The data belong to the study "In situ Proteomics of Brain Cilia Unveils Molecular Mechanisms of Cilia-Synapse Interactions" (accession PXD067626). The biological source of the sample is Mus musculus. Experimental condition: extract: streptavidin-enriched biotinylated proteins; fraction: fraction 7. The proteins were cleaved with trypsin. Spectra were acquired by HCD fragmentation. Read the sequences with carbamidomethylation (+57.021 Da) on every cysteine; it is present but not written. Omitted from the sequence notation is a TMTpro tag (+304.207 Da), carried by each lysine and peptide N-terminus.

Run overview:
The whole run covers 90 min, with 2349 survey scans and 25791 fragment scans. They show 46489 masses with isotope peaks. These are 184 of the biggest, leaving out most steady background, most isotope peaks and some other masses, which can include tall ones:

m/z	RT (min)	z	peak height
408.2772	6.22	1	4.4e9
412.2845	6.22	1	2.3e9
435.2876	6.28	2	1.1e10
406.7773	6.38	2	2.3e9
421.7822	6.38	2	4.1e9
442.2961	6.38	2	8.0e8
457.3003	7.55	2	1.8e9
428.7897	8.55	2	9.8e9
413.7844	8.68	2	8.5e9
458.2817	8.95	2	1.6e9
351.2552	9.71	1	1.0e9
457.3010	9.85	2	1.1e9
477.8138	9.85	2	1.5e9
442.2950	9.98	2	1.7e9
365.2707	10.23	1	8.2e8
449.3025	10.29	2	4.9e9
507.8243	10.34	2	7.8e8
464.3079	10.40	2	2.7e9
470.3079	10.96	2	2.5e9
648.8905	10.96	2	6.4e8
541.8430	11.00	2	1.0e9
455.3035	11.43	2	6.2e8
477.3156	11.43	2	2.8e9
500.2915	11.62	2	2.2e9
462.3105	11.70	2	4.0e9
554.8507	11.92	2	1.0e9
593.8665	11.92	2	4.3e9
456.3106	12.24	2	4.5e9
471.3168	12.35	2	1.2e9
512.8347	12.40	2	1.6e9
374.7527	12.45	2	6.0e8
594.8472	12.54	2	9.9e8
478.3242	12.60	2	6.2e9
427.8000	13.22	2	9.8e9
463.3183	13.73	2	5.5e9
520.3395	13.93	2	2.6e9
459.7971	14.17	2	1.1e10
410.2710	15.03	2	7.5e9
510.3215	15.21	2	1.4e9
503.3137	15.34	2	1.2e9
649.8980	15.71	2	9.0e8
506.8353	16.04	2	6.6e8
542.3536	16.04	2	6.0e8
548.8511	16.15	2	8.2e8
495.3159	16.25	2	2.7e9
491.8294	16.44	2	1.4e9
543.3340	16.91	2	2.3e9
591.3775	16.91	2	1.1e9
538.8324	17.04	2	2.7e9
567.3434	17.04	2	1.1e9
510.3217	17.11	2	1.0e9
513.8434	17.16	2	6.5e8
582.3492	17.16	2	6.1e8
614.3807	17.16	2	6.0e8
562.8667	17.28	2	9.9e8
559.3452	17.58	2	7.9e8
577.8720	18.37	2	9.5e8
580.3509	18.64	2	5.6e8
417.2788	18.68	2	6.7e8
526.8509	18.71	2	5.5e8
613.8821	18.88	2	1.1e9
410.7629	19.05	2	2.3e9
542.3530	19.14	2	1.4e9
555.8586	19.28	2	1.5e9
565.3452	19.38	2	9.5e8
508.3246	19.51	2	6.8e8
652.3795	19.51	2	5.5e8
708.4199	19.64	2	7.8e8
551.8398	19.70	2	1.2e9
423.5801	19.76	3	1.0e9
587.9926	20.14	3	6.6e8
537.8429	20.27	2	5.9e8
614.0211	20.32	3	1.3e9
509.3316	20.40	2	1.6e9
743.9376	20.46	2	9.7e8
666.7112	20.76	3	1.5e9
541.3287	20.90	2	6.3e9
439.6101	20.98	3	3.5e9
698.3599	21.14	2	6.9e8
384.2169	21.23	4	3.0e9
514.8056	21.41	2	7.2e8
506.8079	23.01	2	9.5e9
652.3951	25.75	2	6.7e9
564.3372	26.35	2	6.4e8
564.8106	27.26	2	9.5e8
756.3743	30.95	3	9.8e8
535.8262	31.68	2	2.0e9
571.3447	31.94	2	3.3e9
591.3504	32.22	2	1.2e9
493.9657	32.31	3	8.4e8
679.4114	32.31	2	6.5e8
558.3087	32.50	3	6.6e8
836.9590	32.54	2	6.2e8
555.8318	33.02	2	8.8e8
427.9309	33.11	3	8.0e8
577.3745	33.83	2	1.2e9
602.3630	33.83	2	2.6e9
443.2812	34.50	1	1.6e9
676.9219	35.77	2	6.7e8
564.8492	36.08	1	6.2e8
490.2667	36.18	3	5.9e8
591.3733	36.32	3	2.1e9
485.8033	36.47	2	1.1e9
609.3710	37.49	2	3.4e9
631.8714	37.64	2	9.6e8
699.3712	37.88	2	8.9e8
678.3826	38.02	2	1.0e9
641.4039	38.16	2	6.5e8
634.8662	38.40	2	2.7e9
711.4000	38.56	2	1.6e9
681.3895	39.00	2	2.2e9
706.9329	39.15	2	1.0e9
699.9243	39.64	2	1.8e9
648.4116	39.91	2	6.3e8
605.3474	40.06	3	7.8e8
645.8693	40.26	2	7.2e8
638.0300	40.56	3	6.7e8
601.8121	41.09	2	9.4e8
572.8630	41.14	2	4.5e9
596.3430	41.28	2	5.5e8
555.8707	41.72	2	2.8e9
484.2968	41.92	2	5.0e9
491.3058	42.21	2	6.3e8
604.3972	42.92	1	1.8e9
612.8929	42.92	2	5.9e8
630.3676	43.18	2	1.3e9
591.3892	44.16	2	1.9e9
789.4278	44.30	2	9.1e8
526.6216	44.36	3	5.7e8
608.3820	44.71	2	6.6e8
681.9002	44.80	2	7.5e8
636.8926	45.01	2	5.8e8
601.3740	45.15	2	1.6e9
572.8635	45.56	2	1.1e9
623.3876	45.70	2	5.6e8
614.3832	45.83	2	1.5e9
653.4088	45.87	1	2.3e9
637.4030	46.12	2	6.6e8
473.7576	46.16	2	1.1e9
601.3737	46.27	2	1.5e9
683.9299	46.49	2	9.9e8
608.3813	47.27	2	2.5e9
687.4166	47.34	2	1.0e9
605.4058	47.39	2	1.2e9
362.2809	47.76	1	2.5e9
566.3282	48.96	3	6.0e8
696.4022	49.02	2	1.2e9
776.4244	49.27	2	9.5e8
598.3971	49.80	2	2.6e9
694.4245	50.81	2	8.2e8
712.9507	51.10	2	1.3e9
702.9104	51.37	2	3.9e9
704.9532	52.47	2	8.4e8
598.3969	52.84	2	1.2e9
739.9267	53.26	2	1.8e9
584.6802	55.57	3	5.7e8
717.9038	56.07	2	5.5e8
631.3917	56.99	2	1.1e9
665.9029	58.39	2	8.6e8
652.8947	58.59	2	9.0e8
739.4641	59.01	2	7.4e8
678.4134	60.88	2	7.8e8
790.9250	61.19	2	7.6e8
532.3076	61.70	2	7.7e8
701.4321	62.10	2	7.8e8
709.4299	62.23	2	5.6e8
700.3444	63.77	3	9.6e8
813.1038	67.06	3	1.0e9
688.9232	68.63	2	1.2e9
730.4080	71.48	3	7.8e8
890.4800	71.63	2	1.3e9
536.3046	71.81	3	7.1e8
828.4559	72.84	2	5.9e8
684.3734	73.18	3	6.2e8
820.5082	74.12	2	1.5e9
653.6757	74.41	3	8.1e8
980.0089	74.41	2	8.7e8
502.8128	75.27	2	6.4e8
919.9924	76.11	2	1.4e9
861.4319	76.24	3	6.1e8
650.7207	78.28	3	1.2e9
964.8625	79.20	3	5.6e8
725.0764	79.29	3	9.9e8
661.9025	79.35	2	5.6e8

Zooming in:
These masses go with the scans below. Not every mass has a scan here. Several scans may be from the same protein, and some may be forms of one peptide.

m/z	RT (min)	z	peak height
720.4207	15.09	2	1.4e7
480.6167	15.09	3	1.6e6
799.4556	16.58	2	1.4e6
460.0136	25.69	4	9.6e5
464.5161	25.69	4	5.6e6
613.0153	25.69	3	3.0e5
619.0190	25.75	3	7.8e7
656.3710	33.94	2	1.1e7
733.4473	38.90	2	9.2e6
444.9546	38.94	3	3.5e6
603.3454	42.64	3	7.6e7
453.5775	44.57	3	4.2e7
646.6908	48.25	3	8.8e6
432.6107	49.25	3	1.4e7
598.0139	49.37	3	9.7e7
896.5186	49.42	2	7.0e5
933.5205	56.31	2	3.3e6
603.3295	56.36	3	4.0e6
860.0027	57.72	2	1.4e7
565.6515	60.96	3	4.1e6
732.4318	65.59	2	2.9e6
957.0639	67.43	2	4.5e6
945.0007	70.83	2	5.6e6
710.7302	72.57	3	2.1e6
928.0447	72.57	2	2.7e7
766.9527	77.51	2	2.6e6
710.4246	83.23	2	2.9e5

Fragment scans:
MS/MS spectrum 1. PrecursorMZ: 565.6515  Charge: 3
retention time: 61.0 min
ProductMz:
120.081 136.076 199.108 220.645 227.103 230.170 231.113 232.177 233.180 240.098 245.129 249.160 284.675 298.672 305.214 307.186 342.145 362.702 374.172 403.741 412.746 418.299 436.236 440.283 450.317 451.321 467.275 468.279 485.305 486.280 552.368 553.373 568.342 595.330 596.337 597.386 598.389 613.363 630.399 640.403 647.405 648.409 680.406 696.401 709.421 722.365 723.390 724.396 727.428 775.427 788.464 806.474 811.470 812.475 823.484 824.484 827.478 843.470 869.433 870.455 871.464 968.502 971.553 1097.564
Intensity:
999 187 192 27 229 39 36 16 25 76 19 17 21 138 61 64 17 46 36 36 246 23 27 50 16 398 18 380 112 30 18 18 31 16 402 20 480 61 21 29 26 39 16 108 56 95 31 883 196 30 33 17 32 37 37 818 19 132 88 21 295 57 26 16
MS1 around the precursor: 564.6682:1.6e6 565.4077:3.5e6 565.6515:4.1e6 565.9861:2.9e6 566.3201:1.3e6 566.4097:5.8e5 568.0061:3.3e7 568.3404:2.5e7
Labelled peaks: 451.321 [y1 +K]; 598.389 [y2 +F]; 727.428 [y3 +E]; 824.484 [y4 +P]; 412.746 [y4++]; 971.553 [y5 +F]; 486.280 [y5++]; 468.279 [b1 +Y]; 596.337 [b2 +Q]; 724.396 [b3 +Q]; 871.464 [b4 +F]; 1097.564 [b6 +PE]; 709.421 [y3-H2O]; 806.474 [y4-H2O]; 403.741 [y4-H2O++]; 440.283 [a1]; 568.342 [a2]; 696.401 [a3]; 843.470 [a4]; 199.108 [internal PE-CO]; 227.103 [internal PE]; 245.129 [internal FP]; 374.172 [internal FPE]; 120.081 [imm. F]; 136.076 [imm. Y]; 305.214 [intact tag]
Proposed sequence: YQQFPEFK
ID confidence: 99%
Source protein: Heme A synthase COX15 (Cox15, Q8BJ03)

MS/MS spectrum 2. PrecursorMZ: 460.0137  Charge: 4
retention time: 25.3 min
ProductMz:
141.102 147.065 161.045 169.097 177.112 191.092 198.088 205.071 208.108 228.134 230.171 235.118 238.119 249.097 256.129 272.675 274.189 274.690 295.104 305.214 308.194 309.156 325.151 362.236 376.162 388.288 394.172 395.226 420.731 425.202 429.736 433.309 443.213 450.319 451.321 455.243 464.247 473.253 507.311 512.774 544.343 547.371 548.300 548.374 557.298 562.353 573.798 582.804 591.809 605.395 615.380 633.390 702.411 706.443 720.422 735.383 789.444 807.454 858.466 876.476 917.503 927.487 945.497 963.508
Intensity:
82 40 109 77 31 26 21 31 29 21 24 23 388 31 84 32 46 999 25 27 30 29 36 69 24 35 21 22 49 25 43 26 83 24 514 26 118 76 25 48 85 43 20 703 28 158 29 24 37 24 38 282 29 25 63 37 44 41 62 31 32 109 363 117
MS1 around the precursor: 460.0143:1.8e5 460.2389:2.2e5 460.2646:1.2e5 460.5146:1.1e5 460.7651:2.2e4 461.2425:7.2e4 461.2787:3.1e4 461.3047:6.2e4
Labelled peaks: nothing assigned
Proposed sequence: unidentified

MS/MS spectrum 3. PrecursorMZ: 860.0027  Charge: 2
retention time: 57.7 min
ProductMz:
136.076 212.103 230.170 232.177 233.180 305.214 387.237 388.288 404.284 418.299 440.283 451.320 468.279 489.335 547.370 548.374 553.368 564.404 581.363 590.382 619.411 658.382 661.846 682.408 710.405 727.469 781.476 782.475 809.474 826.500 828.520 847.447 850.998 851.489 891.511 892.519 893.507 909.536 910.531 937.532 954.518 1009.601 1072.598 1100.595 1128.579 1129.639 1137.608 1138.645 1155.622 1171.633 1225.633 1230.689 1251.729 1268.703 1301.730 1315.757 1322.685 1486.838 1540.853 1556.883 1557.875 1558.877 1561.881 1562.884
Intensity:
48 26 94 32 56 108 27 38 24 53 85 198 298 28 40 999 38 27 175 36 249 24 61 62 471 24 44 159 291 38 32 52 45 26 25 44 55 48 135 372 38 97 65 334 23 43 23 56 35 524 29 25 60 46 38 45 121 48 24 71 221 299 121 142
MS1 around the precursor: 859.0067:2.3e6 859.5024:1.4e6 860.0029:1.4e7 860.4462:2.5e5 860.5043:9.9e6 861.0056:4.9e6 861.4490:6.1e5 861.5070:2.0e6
Labelled peaks: 451.320 [y1 +K]; 548.374 [y2 +P]; 619.411 [y3 +A]; 782.475 [y4 +Y]; 910.531 [y5 +Q]; 1009.601 [y6 +V]; 1138.645 [y7 +E]; 1251.729 [y8 +L]; 468.279 [b1 +Y]; 581.363 [b2 +L]; 710.405 [b3 +E]; 809.474 [b4 +V]; 937.532 [b5 +Q]; 1100.595 [b6 +Y]; 1171.633 [b7 +A]; 893.507 [y5-NH3]; 440.283 [a1]; 553.368 [a2]; 682.408 [a3]; 781.476 [a4]; 909.536 [a5]; 1072.598 [a6]; 850.998 [p-H2O++]; 851.489 [p-NH3++]; 136.076 [imm. Y]; 305.214 [intact tag]
Proposed sequence: YLEVQYAPK
ID confidence: 99%
Source protein: a variant or close relative of Neural cell adhesion molecule 1 (Ncam1, P13595)

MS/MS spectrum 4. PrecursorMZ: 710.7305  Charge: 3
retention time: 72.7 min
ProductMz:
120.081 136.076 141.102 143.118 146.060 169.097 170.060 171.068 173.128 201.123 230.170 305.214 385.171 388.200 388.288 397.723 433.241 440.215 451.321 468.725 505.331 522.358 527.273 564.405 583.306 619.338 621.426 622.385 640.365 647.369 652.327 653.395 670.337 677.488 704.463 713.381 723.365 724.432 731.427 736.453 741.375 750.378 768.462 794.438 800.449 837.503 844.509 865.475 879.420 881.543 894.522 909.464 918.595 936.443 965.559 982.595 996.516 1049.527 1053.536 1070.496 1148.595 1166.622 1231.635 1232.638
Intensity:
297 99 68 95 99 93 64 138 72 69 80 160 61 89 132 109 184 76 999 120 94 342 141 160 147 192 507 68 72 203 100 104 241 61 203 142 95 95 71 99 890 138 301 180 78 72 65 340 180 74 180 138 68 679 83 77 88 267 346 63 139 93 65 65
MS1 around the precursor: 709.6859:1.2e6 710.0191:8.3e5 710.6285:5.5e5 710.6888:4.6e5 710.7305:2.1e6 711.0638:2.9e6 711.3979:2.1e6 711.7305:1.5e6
Labelled peaks: 451.321 [y1 +K]; 564.405 [y2 +L]; 621.426 [y3 +G]; 768.462 [y4 +M[Oxidation]]; 881.543 [y5 +I]; 982.595 [y6 +T]; 619.338 [b3 +EAN]; 750.378 [b4 +M]; 879.420 [b5 +E]; 936.443 [b6 +G]; 1049.527 [b7 +I]; 1148.595 [b8 +V]; 704.463 [y4-CH4SO]; 918.595 [y6-CH4SO]; 965.559 [y6-NH3]; 1231.635 [b9-H2O]; 305.214 [intact tag]; 1232.638 [b9-H2O isotope]
Proposed sequence: EANMEGIVTIM[Oxidation]GLK
ID confidence: 99%
Source protein: Neural cell adhesion molecule 1 (Ncam1, P13595)

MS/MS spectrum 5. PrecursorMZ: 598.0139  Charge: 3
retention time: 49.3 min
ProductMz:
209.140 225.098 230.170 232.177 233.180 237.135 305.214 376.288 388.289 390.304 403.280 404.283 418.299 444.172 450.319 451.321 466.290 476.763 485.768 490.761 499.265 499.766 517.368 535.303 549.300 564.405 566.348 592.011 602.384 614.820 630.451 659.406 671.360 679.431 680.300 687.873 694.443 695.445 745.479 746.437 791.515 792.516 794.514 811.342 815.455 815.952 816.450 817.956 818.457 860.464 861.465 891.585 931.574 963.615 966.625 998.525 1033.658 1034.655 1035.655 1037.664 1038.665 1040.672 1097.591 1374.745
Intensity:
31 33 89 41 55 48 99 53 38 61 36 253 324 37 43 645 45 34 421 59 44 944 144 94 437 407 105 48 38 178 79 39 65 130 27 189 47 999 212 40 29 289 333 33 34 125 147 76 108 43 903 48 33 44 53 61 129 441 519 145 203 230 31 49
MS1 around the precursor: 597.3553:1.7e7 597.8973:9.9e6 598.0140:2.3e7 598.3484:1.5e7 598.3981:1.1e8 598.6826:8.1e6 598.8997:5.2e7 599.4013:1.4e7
Labelled peaks: 451.321 [y1 +K]; 564.405 [y2 +L]; 695.445 [y3 +M]; 794.514 [y4 +V]; 931.574 [y5 +H]; 466.290 [y5++]; 1374.745 [y10]; 687.873 [y10++]; 418.299 [b1 +L]; 602.384 [b3 +PS]; 659.406 [b4 +G]; 746.437 [b5 +S]; 861.465 [b6 +D]; 998.525 [b7 +H]; 499.766 [b7++]; 1097.591 [b8 +V]; 549.300 [b8++]; 614.820 [b9++ +M]; 671.360 [b10++ +L]; 490.761 [b7-H2O++]; 390.304 [a1]; 592.011 [p-H2O+++]; 209.140 [internal HV-CO]; 237.135 [internal HV]; 444.172 [internal PSGSD]; 305.214 [intact tag]
Proposed sequence: LPSGSDHVMLK
ID confidence: 99%
Source protein: Neural cell adhesion molecule 1 (Ncam1, P13595)

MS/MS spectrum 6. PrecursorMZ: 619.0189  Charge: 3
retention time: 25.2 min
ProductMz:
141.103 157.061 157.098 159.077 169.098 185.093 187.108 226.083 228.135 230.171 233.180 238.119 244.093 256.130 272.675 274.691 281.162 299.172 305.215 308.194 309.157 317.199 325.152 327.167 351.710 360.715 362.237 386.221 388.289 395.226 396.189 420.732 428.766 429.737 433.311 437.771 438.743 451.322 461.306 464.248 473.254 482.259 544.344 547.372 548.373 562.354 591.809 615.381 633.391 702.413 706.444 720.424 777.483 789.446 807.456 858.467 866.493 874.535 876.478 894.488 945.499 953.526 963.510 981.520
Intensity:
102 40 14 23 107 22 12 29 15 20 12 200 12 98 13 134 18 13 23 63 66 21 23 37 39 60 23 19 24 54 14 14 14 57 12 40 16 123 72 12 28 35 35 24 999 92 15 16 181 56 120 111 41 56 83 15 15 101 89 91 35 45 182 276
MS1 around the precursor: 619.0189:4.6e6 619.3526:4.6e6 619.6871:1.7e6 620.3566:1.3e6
Labelled peaks: 451.322 [y1 +K]; 548.373 [y2 +P]; 274.691 [y2++]; 706.444 [y4 +SA]; 777.483 [y5 +A]; 874.535 [y6 +P]; 437.771 [y6++]; 362.237 [b1 +G]; 461.306 [b2 +V]; 562.354 [b3 +T]; 633.391 [b4 +A]; 720.424 [b5 +S]; 807.456 [b6 +S]; 894.488 [b7 +S]; 981.520 [b8 +S]; 428.766 [y6-H2O++]; 544.344 [b3-H2O]; 615.381 [b4-H2O]; 702.413 [b5-H2O]; 789.446 [b6-H2O]; 876.478 [b7-H2O]; 963.510 [b8-H2O]; 433.311 [a2]; 866.493 [a7]; 953.526 [a8]; 141.103 [internal PA-CO]; 157.098 [internal SP-CO]; 159.077 [internal AS]; 169.098 [internal PA]; 185.093 [internal SP]; 238.119 [internal SPA-H2O]; 256.130 [internal SPA]; 327.167 [internal PASA]; 305.215 [intact tag]
Proposed sequence: GVTASSSSPASAPK
ID confidence: 99%
Source protein: Neural cell adhesion molecule 1 (Ncam1, P13595)

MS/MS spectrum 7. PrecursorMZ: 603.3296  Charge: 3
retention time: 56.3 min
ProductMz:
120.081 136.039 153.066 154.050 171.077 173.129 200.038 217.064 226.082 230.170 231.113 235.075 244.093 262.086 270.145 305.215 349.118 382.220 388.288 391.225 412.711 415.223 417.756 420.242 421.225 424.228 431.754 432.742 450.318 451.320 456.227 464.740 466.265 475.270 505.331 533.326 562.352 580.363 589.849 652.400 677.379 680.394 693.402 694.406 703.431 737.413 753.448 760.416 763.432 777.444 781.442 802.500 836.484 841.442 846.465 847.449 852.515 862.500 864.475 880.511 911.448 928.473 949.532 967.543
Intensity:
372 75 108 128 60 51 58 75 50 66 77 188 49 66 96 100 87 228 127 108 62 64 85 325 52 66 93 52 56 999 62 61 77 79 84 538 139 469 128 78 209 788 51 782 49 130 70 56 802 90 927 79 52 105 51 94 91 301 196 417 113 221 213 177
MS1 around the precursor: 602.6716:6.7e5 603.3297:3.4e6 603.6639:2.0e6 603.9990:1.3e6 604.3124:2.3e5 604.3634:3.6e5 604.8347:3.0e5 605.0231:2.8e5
Labelled peaks: 451.320 [y1 +K]; 580.363 [y2 +E]; 694.406 [y3 +N]; 841.442 [y4 +M[Oxidation]]; 421.225 [y4++]; 928.473 [y5 +S]; 464.740 [y5++]; 420.242 [b1 +D]; 533.326 [b2 +I]; 680.394 [b3 +F]; 781.442 [b4 +T]; 880.511 [b5 +V]; 967.543 [b6 +S]; 562.352 [y2-H2O]; 677.379 [y3-NH3]; 777.444 [y4-CH4SO]; 412.711 [y4-NH3++]; 864.475 [y5-CH4SO]; 911.448 [y5-NH3]; 432.742 [y5-CH4SO++]; 456.227 [y5-NH3++]; 763.432 [b4-H2O]; 862.500 [b5-H2O]; 949.532 [b6-H2O]; 505.331 [a2]; 652.400 [a3]; 753.448 [a4]; 852.515 [a5]; 217.064 [internal SM[Oxidation]-H2O]; 226.082 [internal NE-H2O]; 235.075 [internal SM[Oxidation]]; 244.093 [internal NE]; 262.086 [internal M[Oxidation]N]; 349.118 [internal SM[Oxidation]N]; 120.081 [imm. F]; 305.215 [intact tag]
Proposed sequence: DIFTVSM[Oxidation]NEK
ID confidence: 99%
Source protein: Sulfotransferase 4A1 (Sult4a1, P63046)

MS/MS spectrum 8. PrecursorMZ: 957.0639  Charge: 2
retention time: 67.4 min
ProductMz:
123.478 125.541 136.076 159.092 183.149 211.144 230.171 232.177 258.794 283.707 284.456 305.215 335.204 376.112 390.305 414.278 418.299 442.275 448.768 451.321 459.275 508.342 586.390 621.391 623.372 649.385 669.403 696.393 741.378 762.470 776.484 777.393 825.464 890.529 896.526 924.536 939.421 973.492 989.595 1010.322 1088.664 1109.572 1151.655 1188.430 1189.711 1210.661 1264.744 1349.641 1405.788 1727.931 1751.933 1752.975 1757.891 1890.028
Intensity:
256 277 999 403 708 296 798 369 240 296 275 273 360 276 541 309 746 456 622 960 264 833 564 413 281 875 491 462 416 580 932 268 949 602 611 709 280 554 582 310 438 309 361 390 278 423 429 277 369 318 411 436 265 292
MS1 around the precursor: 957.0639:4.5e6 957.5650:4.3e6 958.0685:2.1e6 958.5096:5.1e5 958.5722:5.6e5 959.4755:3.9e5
Labelled peaks: 451.321 [y1 +K]; 508.342 [y2 +G]; 623.372 [y3 +D]; 825.464 [y5 +TT]; 924.536 [y6 +V]; 1151.655 [y8 +QV]; 1264.744 [y9 +I]; 649.385 [b4]; 762.470 [b5 +I]; 890.529 [b6 +Q]; 989.595 [b7 +V]; 1088.664 [b8 +V]; 1189.711 [b9 +T]; 1405.788 [b11 +TD]; 621.391 [a4]; 305.215 [intact tag]
Proposed sequence: SGSLIQVVTTDGK
ID confidence: 99%
Source protein: Dihydropteridine reductase (Qdpr, Q8BVI4)

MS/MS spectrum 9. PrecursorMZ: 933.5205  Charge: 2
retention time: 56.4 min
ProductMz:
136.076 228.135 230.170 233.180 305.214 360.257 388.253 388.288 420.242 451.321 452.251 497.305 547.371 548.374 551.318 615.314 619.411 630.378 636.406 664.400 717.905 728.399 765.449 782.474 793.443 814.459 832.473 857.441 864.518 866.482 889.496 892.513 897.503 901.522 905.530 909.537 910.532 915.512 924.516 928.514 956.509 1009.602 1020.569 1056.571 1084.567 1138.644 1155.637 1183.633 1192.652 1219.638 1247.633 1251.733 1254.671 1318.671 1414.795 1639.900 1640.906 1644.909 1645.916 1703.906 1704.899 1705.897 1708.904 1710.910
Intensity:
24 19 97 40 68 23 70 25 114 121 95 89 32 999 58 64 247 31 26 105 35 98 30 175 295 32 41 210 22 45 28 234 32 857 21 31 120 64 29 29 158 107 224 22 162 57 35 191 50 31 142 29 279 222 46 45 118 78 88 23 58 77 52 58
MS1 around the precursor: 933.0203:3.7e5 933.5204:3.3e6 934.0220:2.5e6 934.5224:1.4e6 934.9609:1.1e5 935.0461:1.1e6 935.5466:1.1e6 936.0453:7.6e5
Relative to scan 3, this peptide measures about 147.04 Da heavier. Recurring here: scan 3's y1, y2, y3, y4, y5, y6, y7 and y8. Shifted by that mass: scan 3's b1 to 615.314 (b2 here), b2 to 728.399 (b3 here), b3 to 857.441 (b4 here), b4 to 956.509 (b5 here), b5 to 1084.567 (b6 here).
Labelled peaks: 451.321 [y1 +K]; 548.374 [y2 +P]; 619.411 [y3 +A]; 782.474 [y4 +Y]; 910.532 [y5 +Q]; 1009.602 [y6 +V]; 1138.644 [y7 +E]; 1251.733 [y8 +L]; 1414.795 [y9 +Y]; 452.251 [b1 +M[Oxidation]]; 615.314 [b2 +Y]; 728.399 [b3 +L]; 857.441 [b4 +E]; 956.509 [b5 +V]; 1084.567 [b6 +Q]; 1247.633 [b7 +Y]; 1318.671 [b8 +A]; 765.449 [y4-NH3]; 551.318 [b2-CH4SO]; 664.400 [b3-CH4SO]; 793.443 [b4-CH4SO]; 892.513 [b5-CH4SO]; 1020.569 [b6-CH4SO]; 1183.633 [b7-CH4SO]; 1254.671 [b8-CH4SO]; 928.514 [a5]; 1056.571 [a6]; 1219.638 [a7]; 901.522 [p-CH4SO++]; 924.516 [p-H2O++]; 228.135 [internal VQ]; 136.076 [imm. Y]; 305.214 [intact tag]
Proposed sequence: M[Oxidation]YLEVQYAPK
ID confidence: 99%
Source protein: a variant or close relative of Neural cell adhesion molecule 1 (Ncam1, P13595)

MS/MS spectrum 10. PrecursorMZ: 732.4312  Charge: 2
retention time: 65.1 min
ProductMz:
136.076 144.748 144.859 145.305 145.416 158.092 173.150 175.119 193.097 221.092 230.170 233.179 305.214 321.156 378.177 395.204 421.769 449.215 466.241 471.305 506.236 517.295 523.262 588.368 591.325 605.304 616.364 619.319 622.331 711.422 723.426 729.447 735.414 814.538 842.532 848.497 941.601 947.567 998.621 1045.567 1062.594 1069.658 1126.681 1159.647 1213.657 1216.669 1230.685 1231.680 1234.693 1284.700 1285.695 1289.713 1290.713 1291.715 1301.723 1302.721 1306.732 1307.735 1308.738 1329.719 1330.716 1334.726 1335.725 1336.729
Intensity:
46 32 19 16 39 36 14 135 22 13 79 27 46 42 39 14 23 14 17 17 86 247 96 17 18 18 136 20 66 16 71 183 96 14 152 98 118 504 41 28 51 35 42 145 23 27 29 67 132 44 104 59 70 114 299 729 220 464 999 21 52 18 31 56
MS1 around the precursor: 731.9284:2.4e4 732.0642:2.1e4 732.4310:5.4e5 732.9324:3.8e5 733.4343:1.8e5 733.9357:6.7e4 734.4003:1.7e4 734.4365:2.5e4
Labelled peaks: nothing assigned
Proposed sequence: unidentified

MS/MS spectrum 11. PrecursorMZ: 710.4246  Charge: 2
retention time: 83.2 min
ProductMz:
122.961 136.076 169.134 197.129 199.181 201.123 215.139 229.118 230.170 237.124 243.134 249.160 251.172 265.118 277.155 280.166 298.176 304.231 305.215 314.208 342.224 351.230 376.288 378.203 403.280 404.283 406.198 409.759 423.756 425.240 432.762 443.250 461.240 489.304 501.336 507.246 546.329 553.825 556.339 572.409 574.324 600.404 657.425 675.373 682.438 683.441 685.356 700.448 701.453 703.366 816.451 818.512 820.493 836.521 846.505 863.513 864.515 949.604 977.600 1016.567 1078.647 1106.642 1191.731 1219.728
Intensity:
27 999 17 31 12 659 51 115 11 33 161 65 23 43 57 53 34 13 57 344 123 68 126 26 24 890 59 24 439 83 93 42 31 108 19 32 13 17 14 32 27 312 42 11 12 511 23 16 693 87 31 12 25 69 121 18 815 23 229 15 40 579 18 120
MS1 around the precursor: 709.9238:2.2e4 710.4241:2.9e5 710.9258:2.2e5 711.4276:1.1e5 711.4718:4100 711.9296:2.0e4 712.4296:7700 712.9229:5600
Labelled peaks: 201.123 [y2 +LS[Dehydrated]]; 314.208 [y3 +L]; 443.250 [y4 +E]; 556.339 [y5 +L]; 1016.567 [y9]; 404.283 [b1 +V]; 501.336 [b2 +P]; 600.404 [b3 +V]; 701.453 [b4 +T]; 864.515 [b5 +Y]; 977.600 [b6 +L]; 1106.642 [b7 +E]; 1219.728 [b8 +L]; 425.240 [y4-H2O]; 683.441 [b4-H2O]; 846.505 [b5-H2O]; 376.288 [a1]; 572.409 [a3]; 836.521 [a5]; 949.604 [a6]; 1078.647 [a7]; 1191.731 [a8]; 169.134 [internal PV-CO]; 197.129 [internal PV]; 215.139 [internal LE-CO]; 237.124 [internal TY-CO]; 243.134 [internal LE]; 249.160 [internal YL-CO]; 265.118 [internal TY]; 277.155 [internal YL]; 280.166 [internal PVT-H2O]; 298.176 [internal PVT]; 378.203 [internal TYL]; 406.198 [internal YLE]; 461.240 [internal PVTY]; 507.246 [internal TYLE]; 574.324 [internal PVTYL]; 703.366 [internal PVTYLE]; 136.076 [imm. Y]; 305.215 [intact tag]
Proposed sequence: VPVTYLELLS[Dehydrated]
ID confidence: 90%
Source protein: Endophilin-B2 (Sh3glb2, Q8R3V5)

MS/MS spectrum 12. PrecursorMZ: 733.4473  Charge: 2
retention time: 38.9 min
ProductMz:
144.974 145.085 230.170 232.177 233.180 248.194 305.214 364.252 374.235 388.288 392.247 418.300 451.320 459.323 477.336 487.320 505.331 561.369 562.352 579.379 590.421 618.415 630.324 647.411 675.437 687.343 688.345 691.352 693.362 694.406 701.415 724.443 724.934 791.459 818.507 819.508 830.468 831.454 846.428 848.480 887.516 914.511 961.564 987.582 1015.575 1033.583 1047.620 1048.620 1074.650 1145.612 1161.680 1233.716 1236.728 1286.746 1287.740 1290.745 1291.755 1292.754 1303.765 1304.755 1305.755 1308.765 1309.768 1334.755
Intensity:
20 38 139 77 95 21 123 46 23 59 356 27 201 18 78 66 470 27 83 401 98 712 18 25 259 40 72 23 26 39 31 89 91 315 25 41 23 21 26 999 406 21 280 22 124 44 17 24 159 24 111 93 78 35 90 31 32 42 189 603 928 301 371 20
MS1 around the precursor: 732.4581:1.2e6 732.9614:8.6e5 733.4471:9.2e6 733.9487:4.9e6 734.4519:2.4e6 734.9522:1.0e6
Labelled peaks: 451.320 [y1 +K]; 579.379 [y2 +Q]; 694.406 [y3 +D]; 791.459 [y4 +P]; 848.480 [y5 +G]; 961.564 [y6 +I]; 1074.650 [y7 +L]; 392.247 [b1 +S]; 505.331 [b2 +L]; 618.415 [b3 +I]; 675.437 [b4 +G]; 887.516 [b6 +PD]; 1015.575 [b7 +Q]; 561.369 [y2-H2O]; 562.352 [y2-NH3]; 830.468 [y5-H2O]; 831.454 [y5-NH3]; 487.320 [b2-H2O]; 364.252 [a1]; 477.336 [a2]; 590.421 [a3]; 987.582 [a7]; 724.443 [p-H2O++]; 724.934 [p-NH3++]; 305.214 [intact tag]
Proposed sequence: SLIGPDQK
ID confidence: 99%
Source protein: Dedicator of cytokinesis protein 7 (Dock7, Q8R1A4)

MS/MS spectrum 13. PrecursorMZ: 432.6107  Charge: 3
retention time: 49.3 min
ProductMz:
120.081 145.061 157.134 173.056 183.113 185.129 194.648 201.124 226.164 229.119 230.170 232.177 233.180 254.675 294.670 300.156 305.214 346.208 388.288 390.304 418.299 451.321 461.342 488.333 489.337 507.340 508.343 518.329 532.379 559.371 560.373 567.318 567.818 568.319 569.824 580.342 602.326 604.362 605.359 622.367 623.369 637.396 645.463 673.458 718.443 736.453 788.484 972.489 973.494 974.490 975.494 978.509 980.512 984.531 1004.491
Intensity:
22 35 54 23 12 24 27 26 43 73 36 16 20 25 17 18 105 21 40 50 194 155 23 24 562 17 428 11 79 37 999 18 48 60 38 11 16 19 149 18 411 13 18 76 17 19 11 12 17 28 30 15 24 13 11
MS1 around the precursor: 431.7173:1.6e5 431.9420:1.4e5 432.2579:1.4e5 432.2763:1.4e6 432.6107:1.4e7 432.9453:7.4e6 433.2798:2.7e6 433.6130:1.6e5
Labelled peaks: 451.321 [y1 +K]; 226.164 [y1++]; 508.343 [y2 +G]; 254.675 [y2++]; 623.369 [y3 +N[Deamidated]]; 736.453 [y4 +L]; 418.299 [b1 +L]; 489.337 [b2 +A]; 560.373 [b3 +A]; 673.458 [b4 +L]; 788.484 [b5 +N[Deamidated]]; 605.359 [y3-H2O]; 718.443 [y4-H2O]; 390.304 [a1]; 461.342 [a2]; 532.379 [a3]; 645.463 [a4]; 145.061 [internal N[Deamidated]G-CO]; 157.134 [internal AL-CO]; 173.056 [internal N[Deamidated]G]; 185.129 [internal AL]; 201.124 [internal LN[Deamidated]-CO]; 229.119 [internal LN[Deamidated]]; 300.156 [internal ALN[Deamidated]]; 305.214 [intact tag]
Proposed sequence: LAALN[Deamidated]GK
ID confidence: 99%
Source protein: Neural cell adhesion molecule 1 (Ncam1, P13595)

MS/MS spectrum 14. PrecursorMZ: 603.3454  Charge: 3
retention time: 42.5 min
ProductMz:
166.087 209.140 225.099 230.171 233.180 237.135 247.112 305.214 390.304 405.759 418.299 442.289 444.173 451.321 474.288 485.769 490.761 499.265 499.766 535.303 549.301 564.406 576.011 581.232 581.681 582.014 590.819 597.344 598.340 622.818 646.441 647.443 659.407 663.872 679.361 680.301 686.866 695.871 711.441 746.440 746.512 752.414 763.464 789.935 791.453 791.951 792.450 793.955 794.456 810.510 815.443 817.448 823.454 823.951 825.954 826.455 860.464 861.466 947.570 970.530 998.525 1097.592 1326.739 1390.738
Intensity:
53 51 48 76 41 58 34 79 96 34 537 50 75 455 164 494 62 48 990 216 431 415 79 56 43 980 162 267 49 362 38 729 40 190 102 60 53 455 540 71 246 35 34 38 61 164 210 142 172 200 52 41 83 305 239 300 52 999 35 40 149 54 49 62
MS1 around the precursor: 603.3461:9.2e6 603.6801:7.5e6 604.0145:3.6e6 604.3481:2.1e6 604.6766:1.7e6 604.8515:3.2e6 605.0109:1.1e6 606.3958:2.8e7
Compared with scan 5, the neutral mass is about 15.99 Da heavier. The peaks in common include that scan's b5, b6, b7, b7++, b8, b8++, y1 and y2. Shifted by that mass, divided by the ion's charge: that scan's b9++ to 622.818, b10++ to 679.361, y3 to 711.441, y4 to 810.510, y5 to 947.570.
Labelled peaks: 451.321 [y1 +K]; 564.406 [y2 +L]; 711.441 [y3 +M[Oxidation]]; 810.510 [y4 +V]; 405.759 [y4++]; 947.570 [y5 +H]; 474.288 [y5++]; 1390.738 [y10]; 695.871 [y10++]; 418.299 [b1 +L]; 659.407 [b4 +PSG]; 746.440 [b5 +S]; 861.466 [b6 +D]; 998.525 [b7 +H]; 499.766 [b7++]; 1097.592 [b8 +V]; 549.301 [b8++]; 622.818 [b9++ +M[Oxidation]]; 679.361 [b10++ +L]; 647.443 [y3-CH4SO]; 746.512 [y4-CH4SO]; 442.289 [y5-CH4SO++]; 1326.739 [y10-CH4SO]; 663.872 [y10-CH4SO++]; 686.866 [y10-H2O++]; 490.761 [b7-H2O++]; 390.304 [a1]; 970.530 [a7]; 582.014 [p-CH4SO+++]; 597.344 [p-H2O+++]; 209.140 [internal HV-CO]; 237.135 [internal HV]; 247.112 [internal VM[Oxidation]]; 444.173 [internal PSGSD]; 581.232 [internal PSGSDH]; 305.214 [intact tag]
Proposed sequence: LPSGSDHVM[Oxidation]LK
ID confidence: 99%
Source protein: Neural cell adhesion molecule 1 (Ncam1, P13595)

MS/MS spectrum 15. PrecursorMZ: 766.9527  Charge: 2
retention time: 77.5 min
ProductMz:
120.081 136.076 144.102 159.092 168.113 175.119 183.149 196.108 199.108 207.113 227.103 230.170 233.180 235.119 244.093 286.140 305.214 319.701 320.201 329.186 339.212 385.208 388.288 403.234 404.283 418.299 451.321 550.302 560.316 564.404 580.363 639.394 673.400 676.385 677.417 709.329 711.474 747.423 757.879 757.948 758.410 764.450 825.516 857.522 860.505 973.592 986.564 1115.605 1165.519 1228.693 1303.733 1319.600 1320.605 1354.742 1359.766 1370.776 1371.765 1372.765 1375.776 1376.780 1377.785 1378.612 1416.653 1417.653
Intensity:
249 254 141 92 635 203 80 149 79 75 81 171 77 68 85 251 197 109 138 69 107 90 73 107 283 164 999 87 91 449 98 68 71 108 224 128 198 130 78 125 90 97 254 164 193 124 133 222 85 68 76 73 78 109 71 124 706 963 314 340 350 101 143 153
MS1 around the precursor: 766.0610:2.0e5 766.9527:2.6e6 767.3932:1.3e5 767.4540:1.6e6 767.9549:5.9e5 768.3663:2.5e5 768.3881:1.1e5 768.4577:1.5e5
Labelled peaks: 175.119 [y1 +R]; 560.316 [y6]; 673.400 [y7 +L]; 857.522 [y9 +AI]; 986.564 [y10 +E]; 1115.605 [y11 +E]; 418.299 [b1 +L]; 676.385 [b3 +EE]; 747.423 [b4 +A]; 860.505 [b5 +I]; 973.592 [b6 +L]; 757.948 [p-H2O++]; 305.214 [intact tag]
Proposed sequence: LEEAILGSIGAR
ID confidence: 90%
Source protein: Dedicator of cytokinesis protein 7 (Dock7, Q8R1A4)

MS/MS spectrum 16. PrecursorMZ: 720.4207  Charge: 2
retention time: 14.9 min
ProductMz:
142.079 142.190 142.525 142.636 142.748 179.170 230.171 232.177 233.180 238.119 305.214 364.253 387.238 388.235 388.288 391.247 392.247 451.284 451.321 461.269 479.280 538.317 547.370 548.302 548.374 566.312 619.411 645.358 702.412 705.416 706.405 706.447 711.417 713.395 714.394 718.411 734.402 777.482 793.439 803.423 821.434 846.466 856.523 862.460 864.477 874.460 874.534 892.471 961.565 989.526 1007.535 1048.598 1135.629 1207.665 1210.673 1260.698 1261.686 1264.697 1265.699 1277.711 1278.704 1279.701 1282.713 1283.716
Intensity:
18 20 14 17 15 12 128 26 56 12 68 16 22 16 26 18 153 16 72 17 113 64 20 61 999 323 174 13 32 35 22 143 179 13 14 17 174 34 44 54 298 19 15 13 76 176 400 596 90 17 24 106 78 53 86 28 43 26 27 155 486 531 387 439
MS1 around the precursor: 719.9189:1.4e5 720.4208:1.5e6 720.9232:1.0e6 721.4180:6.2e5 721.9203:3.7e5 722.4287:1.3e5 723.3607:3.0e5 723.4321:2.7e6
Against scan 6, this peptide measures about 415.21 Da lighter. Recurring here: that scan's y1, y2, y4, y5 and y6. Shifted by that mass: scan 6's b6 to 392.247 (b1 here), b7 to 479.280 (b2 here), b8 to 566.312 (b3 here).
Labelled peaks: 451.321 [y1 +K]; 548.374 [y2 +P]; 619.411 [y3 +A]; 706.447 [y4 +S]; 777.482 [y5 +A]; 874.534 [y6 +P]; 961.565 [y7 +S]; 1048.598 [y8 +S]; 392.247 [b1 +S]; 479.280 [b2 +S]; 566.312 [b3 +S]; 734.402 [b5 +PA]; 821.434 [b6 +S]; 892.471 [b7 +A]; 989.526 [b8 +P]; 856.523 [y6-H2O]; 461.269 [b2-H2O]; 548.302 [b3-H2O]; 645.358 [b4-H2O]; 803.423 [b6-H2O]; 874.460 [b7-H2O]; 364.253 [a1]; 451.284 [a2]; 538.317 [a3]; 706.405 [a5]; 793.439 [a6]; 864.477 [a7]; 711.417 [p-H2O++]; 305.214 [intact tag]
Proposed sequence: SSSPASAPK
ID confidence: 99%
Source protein: Neural cell adhesion molecule 1 (Ncam1, P13595)

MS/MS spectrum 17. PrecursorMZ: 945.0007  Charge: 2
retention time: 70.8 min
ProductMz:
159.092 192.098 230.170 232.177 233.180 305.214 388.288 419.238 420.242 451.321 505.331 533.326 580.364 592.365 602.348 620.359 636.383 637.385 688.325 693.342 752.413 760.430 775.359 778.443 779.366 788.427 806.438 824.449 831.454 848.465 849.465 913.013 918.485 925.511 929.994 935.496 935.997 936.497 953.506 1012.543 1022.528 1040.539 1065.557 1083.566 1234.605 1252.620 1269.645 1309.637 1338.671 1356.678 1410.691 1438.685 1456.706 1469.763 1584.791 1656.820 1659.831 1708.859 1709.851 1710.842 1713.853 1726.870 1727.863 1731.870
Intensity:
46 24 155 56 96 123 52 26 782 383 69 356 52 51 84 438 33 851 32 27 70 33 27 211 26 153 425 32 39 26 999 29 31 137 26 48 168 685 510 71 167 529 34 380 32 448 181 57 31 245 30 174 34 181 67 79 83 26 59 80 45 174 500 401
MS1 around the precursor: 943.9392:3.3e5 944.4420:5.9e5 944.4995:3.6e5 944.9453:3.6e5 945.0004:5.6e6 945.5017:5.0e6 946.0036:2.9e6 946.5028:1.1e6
Labelled peaks: 451.321 [y1 +K]; 580.364 [y2 +E]; 637.385 [y3 +G]; 752.413 [y4 +N[Deamidated]]; 849.465 [y5 +P]; 936.497 [y6 +S]; 1083.566 [y7 +F]; 1269.645 [y8 +W]; 1356.678 [y9 +S]; 1469.763 [y10 +I]; 420.242 [b1 +D]; 533.326 [b2 +I]; 620.359 [b3 +S]; 806.438 [b4 +W]; 953.506 [b5 +F]; 1040.539 [b6 +S]; 1252.620 [b8 +PN[Deamidated]]; 1309.637 [b9 +G]; 1438.685 [b10 +E]; 831.454 [y5-H2O]; 918.485 [y6-H2O]; 1065.557 [y7-H2O]; 1338.671 [y9-H2O]; 602.348 [b3-H2O]; 788.427 [b4-H2O]; 935.496 [b5-H2O]; 1022.528 [b6-H2O]; 1234.605 [b8-H2O]; 505.331 [a2]; 592.365 [a3]; 778.443 [a4]; 925.511 [a5]; 1012.543 [a6]; 1410.691 [a10]; 935.997 [p-H2O++]; 159.092 [imm. W]; 305.214 [intact tag]
Proposed sequence: DISWFSPN[Deamidated]GEK
ID confidence: 99%
Source protein: Neural cell adhesion molecule 1 (Ncam1, P13595)

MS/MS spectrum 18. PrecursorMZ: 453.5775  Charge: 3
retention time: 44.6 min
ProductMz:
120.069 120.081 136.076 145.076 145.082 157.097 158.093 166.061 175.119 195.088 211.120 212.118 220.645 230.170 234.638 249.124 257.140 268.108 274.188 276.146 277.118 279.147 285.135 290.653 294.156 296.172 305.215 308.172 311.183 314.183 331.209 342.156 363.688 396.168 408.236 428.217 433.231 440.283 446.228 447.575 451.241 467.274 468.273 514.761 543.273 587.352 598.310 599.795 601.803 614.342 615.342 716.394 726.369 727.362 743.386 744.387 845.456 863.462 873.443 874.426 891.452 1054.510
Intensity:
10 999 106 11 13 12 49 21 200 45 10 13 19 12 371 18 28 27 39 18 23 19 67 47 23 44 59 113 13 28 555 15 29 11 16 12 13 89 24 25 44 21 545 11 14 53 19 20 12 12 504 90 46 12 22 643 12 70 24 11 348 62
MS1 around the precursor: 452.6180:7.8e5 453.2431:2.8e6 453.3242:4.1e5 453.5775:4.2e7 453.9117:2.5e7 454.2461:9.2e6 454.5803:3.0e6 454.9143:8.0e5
Labelled peaks: 175.119 [y1 +R]; 274.188 [y2 +V]; 331.209 [y3 +G]; 234.638 [y4++ +H]; 308.172 [y5++ +F]; 446.228 [y7++ +FE]; 468.273 [b1 +Y]; 615.342 [b2 +F]; 744.387 [b3 +E]; 891.452 [b4 +F]; 514.761 [b5++ +H]; 543.273 [b6++ +G]; 158.093 [y1-NH3]; 314.183 [y3-NH3]; 451.241 [y4-NH3]; 598.310 [y5-NH3]; 363.688 [y6-H2O++]; 874.426 [y7-NH3]; 873.443 [b4-H2O]; 440.283 [a1]; 587.352 [a2]; 716.394 [a3]; 863.462 [a4]; 447.575 [p-H2O+++]; 157.097 [internal GV]; 195.088 [internal HG]; 249.124 [internal FE-CO]; 257.140 [internal FH-CO]; 277.118 [internal FE]; 285.135 [internal FH]; 294.156 [internal HGV]; 342.156 [internal FHG]; 120.081 [imm. F]; 136.076 [imm. Y]; 305.215 [intact tag]
Proposed sequence: YFEFHGVR
ID confidence: 99%
Source protein: Sulfotransferase 4A1 (Sult4a1, P63046)

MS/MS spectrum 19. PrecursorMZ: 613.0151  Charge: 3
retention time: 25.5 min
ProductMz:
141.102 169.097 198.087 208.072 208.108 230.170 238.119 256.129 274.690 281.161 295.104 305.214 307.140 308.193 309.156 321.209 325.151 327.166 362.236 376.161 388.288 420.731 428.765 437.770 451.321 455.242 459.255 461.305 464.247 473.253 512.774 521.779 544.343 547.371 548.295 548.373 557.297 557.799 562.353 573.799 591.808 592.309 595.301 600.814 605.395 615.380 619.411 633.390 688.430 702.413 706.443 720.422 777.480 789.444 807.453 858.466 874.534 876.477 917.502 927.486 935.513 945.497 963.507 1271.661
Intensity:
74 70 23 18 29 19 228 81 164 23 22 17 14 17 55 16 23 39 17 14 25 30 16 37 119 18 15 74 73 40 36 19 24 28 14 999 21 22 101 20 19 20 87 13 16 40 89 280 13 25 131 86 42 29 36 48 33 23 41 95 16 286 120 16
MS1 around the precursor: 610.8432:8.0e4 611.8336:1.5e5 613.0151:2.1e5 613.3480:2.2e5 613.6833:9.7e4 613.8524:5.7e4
Labelled peaks: nothing assigned
Proposed sequence: no reliable match

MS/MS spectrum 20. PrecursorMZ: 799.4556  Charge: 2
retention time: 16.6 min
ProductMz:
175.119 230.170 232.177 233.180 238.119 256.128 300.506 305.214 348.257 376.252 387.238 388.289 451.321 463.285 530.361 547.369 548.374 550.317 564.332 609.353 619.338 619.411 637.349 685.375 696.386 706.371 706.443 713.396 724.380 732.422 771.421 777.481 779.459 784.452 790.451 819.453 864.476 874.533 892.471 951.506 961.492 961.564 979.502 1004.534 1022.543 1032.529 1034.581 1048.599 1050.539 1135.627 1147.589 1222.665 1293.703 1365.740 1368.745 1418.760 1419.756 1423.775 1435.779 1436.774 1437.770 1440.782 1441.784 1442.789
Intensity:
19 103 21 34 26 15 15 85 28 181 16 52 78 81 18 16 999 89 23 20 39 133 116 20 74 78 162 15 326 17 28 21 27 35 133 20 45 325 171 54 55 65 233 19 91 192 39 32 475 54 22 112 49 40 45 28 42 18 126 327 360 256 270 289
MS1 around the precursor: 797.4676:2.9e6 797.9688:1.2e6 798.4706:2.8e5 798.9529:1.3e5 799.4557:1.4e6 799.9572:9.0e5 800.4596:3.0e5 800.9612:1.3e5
Relative to scan 16, this peptide measures about 158.07 Da heavier. Shared peaks include that scan's y1, y2, y3, y4, y5, y6, y7 and y8. Moved by the same mass: that scan's b1 to 550.317 (b3 here), b2 to 637.349 (b4 here), b3 to 724.380 (b5 here), b5 to 892.471 (b7 here), b6 to 979.502 (b8 here).
Labelled peaks: 451.321 [y1 +K]; 548.374 [y2 +P]; 619.411 [y3 +A]; 706.443 [y4 +S]; 777.481 [y5 +A]; 874.533 [y6 +P]; 961.564 [y7 +S]; 1048.599 [y8 +S]; 1135.627 [y9 +S]; 1222.665 [y10 +S]; 376.252 [b1 +A]; 463.285 [b2 +S]; 550.317 [b3 +S]; 637.349 [b4 +S]; 724.380 [b5 +S]; 892.471 [b7 +PA]; 979.502 [b8 +S]; 1050.539 [b9 +A]; 1147.589 [b10 +P]; 530.361 [y2-H2O]; 619.338 [b4-H2O]; 706.371 [b5-H2O]; 961.492 [b8-H2O]; 1032.529 [b9-H2O]; 348.257 [a1]; 609.353 [a4]; 696.386 [a5]; 864.476 [a7]; 951.506 [a8]; 1022.543 [a9]; 790.451 [p-H2O++]; 238.119 [internal SPA-H2O]; 256.128 [internal SPA]; 305.214 [intact tag]
Proposed sequence: ASSSSPASAPK
ID confidence: 99%
Source protein: Neural cell adhesion molecule 1 (Ncam1, P13595)

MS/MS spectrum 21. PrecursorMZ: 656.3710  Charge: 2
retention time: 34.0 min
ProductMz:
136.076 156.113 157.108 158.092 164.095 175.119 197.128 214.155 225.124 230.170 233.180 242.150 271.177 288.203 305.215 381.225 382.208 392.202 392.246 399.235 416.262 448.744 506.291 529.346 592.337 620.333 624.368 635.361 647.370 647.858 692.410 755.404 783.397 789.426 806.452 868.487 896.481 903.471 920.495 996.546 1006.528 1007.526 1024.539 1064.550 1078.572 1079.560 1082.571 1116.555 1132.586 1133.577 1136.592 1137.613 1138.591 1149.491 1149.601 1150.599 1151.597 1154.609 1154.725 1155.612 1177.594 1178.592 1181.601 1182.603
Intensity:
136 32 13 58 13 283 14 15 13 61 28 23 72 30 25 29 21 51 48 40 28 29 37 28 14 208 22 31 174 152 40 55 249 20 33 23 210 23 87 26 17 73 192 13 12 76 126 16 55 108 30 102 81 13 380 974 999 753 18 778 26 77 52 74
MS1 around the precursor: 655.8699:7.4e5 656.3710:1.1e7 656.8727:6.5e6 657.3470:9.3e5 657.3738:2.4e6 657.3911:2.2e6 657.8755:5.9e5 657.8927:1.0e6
Labelled peaks: 175.119 [y1 +R]; 288.203 [y2 +I]; 416.262 [y3 +Q]; 529.346 [y4 +L]; 692.410 [y5 +Y]; 806.452 [y6 +N]; 920.495 [y7 +N]; 392.246 [b1 +S]; 506.291 [b2 +N]; 620.333 [b3 +N]; 783.397 [b4 +Y]; 896.481 [b5 +L]; 1024.539 [b6 +Q]; 157.108 [y1-H2O]; 158.092 [y1-NH3]; 271.177 [y2-NH3]; 399.235 [y3-NH3]; 789.426 [y6-NH3]; 903.471 [y7-NH3]; 1006.528 [b6-H2O]; 592.337 [a3]; 755.404 [a4]; 868.487 [a5]; 996.546 [a6]; 647.370 [p-H2O++]; 647.858 [p-NH3++]; 136.076 [imm. Y]; 305.215 [intact tag]
Proposed sequence: SNNYLQIR
ID confidence: 99%
Source protein: Neural cell adhesion molecule 1 (Ncam1, P13595)

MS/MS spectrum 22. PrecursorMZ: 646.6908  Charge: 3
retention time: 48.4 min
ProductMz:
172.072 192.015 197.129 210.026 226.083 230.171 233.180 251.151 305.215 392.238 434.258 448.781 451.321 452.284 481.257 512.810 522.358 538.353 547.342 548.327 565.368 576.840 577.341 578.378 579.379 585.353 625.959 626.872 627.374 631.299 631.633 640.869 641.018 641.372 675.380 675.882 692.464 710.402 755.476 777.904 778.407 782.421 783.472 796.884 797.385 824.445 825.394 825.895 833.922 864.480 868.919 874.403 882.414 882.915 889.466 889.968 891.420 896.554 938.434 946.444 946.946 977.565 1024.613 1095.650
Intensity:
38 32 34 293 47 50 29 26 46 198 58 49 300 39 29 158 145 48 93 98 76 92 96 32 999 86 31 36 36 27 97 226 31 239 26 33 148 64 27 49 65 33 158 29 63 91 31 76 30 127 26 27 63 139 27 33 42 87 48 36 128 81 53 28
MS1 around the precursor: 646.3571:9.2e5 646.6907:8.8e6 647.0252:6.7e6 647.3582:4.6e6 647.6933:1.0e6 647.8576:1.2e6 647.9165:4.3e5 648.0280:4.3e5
Labelled peaks: 451.321 [y1 +K]; 538.353 [y2 +S]; 710.402 [y4 +GD]; 824.445 [y5 +N]; 481.257 [y6++ +H]; 452.284 [b1 +F]; 565.368 [b2 +L]; 864.480 [b5 +PSD]; 977.565 [b6 +L]; 641.018 [p-NH3+++]; 305.215 [intact tag]
Proposed sequence: FLPSDLHNGDSK
ID confidence: 99%
Source protein: Sulfotransferase 4A1 (Sult4a1, P63046)

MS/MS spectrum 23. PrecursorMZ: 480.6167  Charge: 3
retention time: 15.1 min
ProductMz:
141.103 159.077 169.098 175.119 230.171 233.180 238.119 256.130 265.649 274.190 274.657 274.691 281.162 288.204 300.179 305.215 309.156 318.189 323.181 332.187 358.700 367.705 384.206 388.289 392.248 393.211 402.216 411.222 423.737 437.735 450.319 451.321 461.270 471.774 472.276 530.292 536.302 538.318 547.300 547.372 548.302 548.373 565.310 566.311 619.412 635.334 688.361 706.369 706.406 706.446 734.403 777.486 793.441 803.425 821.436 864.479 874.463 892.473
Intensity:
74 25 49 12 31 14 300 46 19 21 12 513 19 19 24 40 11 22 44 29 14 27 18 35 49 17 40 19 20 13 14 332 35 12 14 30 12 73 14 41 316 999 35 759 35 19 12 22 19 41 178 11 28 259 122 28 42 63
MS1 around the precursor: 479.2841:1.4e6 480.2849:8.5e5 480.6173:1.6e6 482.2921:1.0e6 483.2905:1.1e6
The same neutral mass as scan 16, at another charge and at about the same time. Shared peaks include scan 16's b5, b6, b7, y1, y2, y3, y4 and y5.
Labelled peaks: 451.321 [y1 +K]; 548.373 [y2 +P]; 274.691 [y2++]; 619.412 [y3 +A]; 706.446 [y4 +S]; 777.486 [y5 +A]; 392.248 [b1 +S]; 566.311 [b3 +SS]; 734.403 [b5 +PA]; 821.436 [b6 +S]; 892.473 [b7 +A]; 461.270 [b2-H2O]; 548.302 [b3-H2O]; 803.425 [b6-H2O]; 874.463 [b7-H2O]; 538.318 [a3]; 706.406 [a5]; 793.441 [a6]; 864.479 [a7]; 141.103 [internal PA-CO]; 159.077 [internal AS]; 169.098 [internal PA]; 238.119 [internal SPA-H2O]; 256.130 [internal SPA]; 305.215 [intact tag]
Proposed sequence: SSSPASAPK
ID confidence: 99%
Source protein: Neural cell adhesion molecule 1 (Ncam1, P13595)

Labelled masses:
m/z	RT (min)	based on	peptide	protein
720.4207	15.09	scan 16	SSSPASAPK	Ncam1
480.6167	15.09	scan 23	SSSPASAPK	Ncam1
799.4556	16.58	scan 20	ASSSSPASAPK	Ncam1
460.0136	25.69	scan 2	unknown	-
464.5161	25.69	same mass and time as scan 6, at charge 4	GVTASSSSPASAPK	Ncam1
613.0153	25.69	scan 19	unknown	-
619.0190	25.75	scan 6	GVTASSSSPASAPK	Ncam1
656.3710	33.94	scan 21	SNNYLQIR	Ncam1
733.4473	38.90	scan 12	SLIGPDQK	Dock7
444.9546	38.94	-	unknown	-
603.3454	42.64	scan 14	LPSGSDHVM[Oxidation]LK	Ncam1
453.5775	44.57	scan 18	YFEFHGVR	Sult4a1
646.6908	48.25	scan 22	FLPSDLHNGDSK	Sult4a1
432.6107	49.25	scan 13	LAALN[Deamidated]GK	Ncam1
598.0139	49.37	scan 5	LPSGSDHVMLK	Ncam1
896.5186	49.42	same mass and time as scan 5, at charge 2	LPSGSDHVMLK	Ncam1
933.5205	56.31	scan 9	M[Oxidation]YLEVQYAPK	a variant or close relative of Ncam1
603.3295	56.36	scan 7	DIFTVSM[Oxidation]NEK	Sult4a1
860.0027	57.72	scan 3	YLEVQYAPK	a variant or close relative of Ncam1
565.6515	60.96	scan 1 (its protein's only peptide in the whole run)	YQQFPEFK	Cox15 (rests on one peptide)
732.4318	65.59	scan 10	unknown	-
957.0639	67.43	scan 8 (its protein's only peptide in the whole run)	SGSLIQVVTTDGK	Qdpr (rests on one peptide)
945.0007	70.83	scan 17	DISWFSPN[Deamidated]GEK	Ncam1
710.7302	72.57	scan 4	EANMEGIVTIM[Oxidation]GLK	Ncam1
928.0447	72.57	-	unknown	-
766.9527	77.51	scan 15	LEEAILGSIGAR	Dock7
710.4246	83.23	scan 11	VPVTYLELLS[Dehydrated]	Sh3glb2

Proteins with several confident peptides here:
- Scans 3, 4, 5, 6, 9, 13, 14, 16, 17, 20, 21 and 23: 10 peptides of Neural cell adhesion molecule 1 (Ncam1, P13595) or of its close relatives.
- Scans 7, 18 and 22: 3 peptides of Sulfotransferase 4A1 (Sult4a1, P63046). These scans cover residues 19-26, 116-127 and 255-264 of its 284 residues.
- Scans 12 and 15: 2 peptides of Dedicator of cytokinesis protein 7 (Dock7, Q8R1A4). These scans cover residues 1395-1406 and 2071-2078 of its 2130 residues.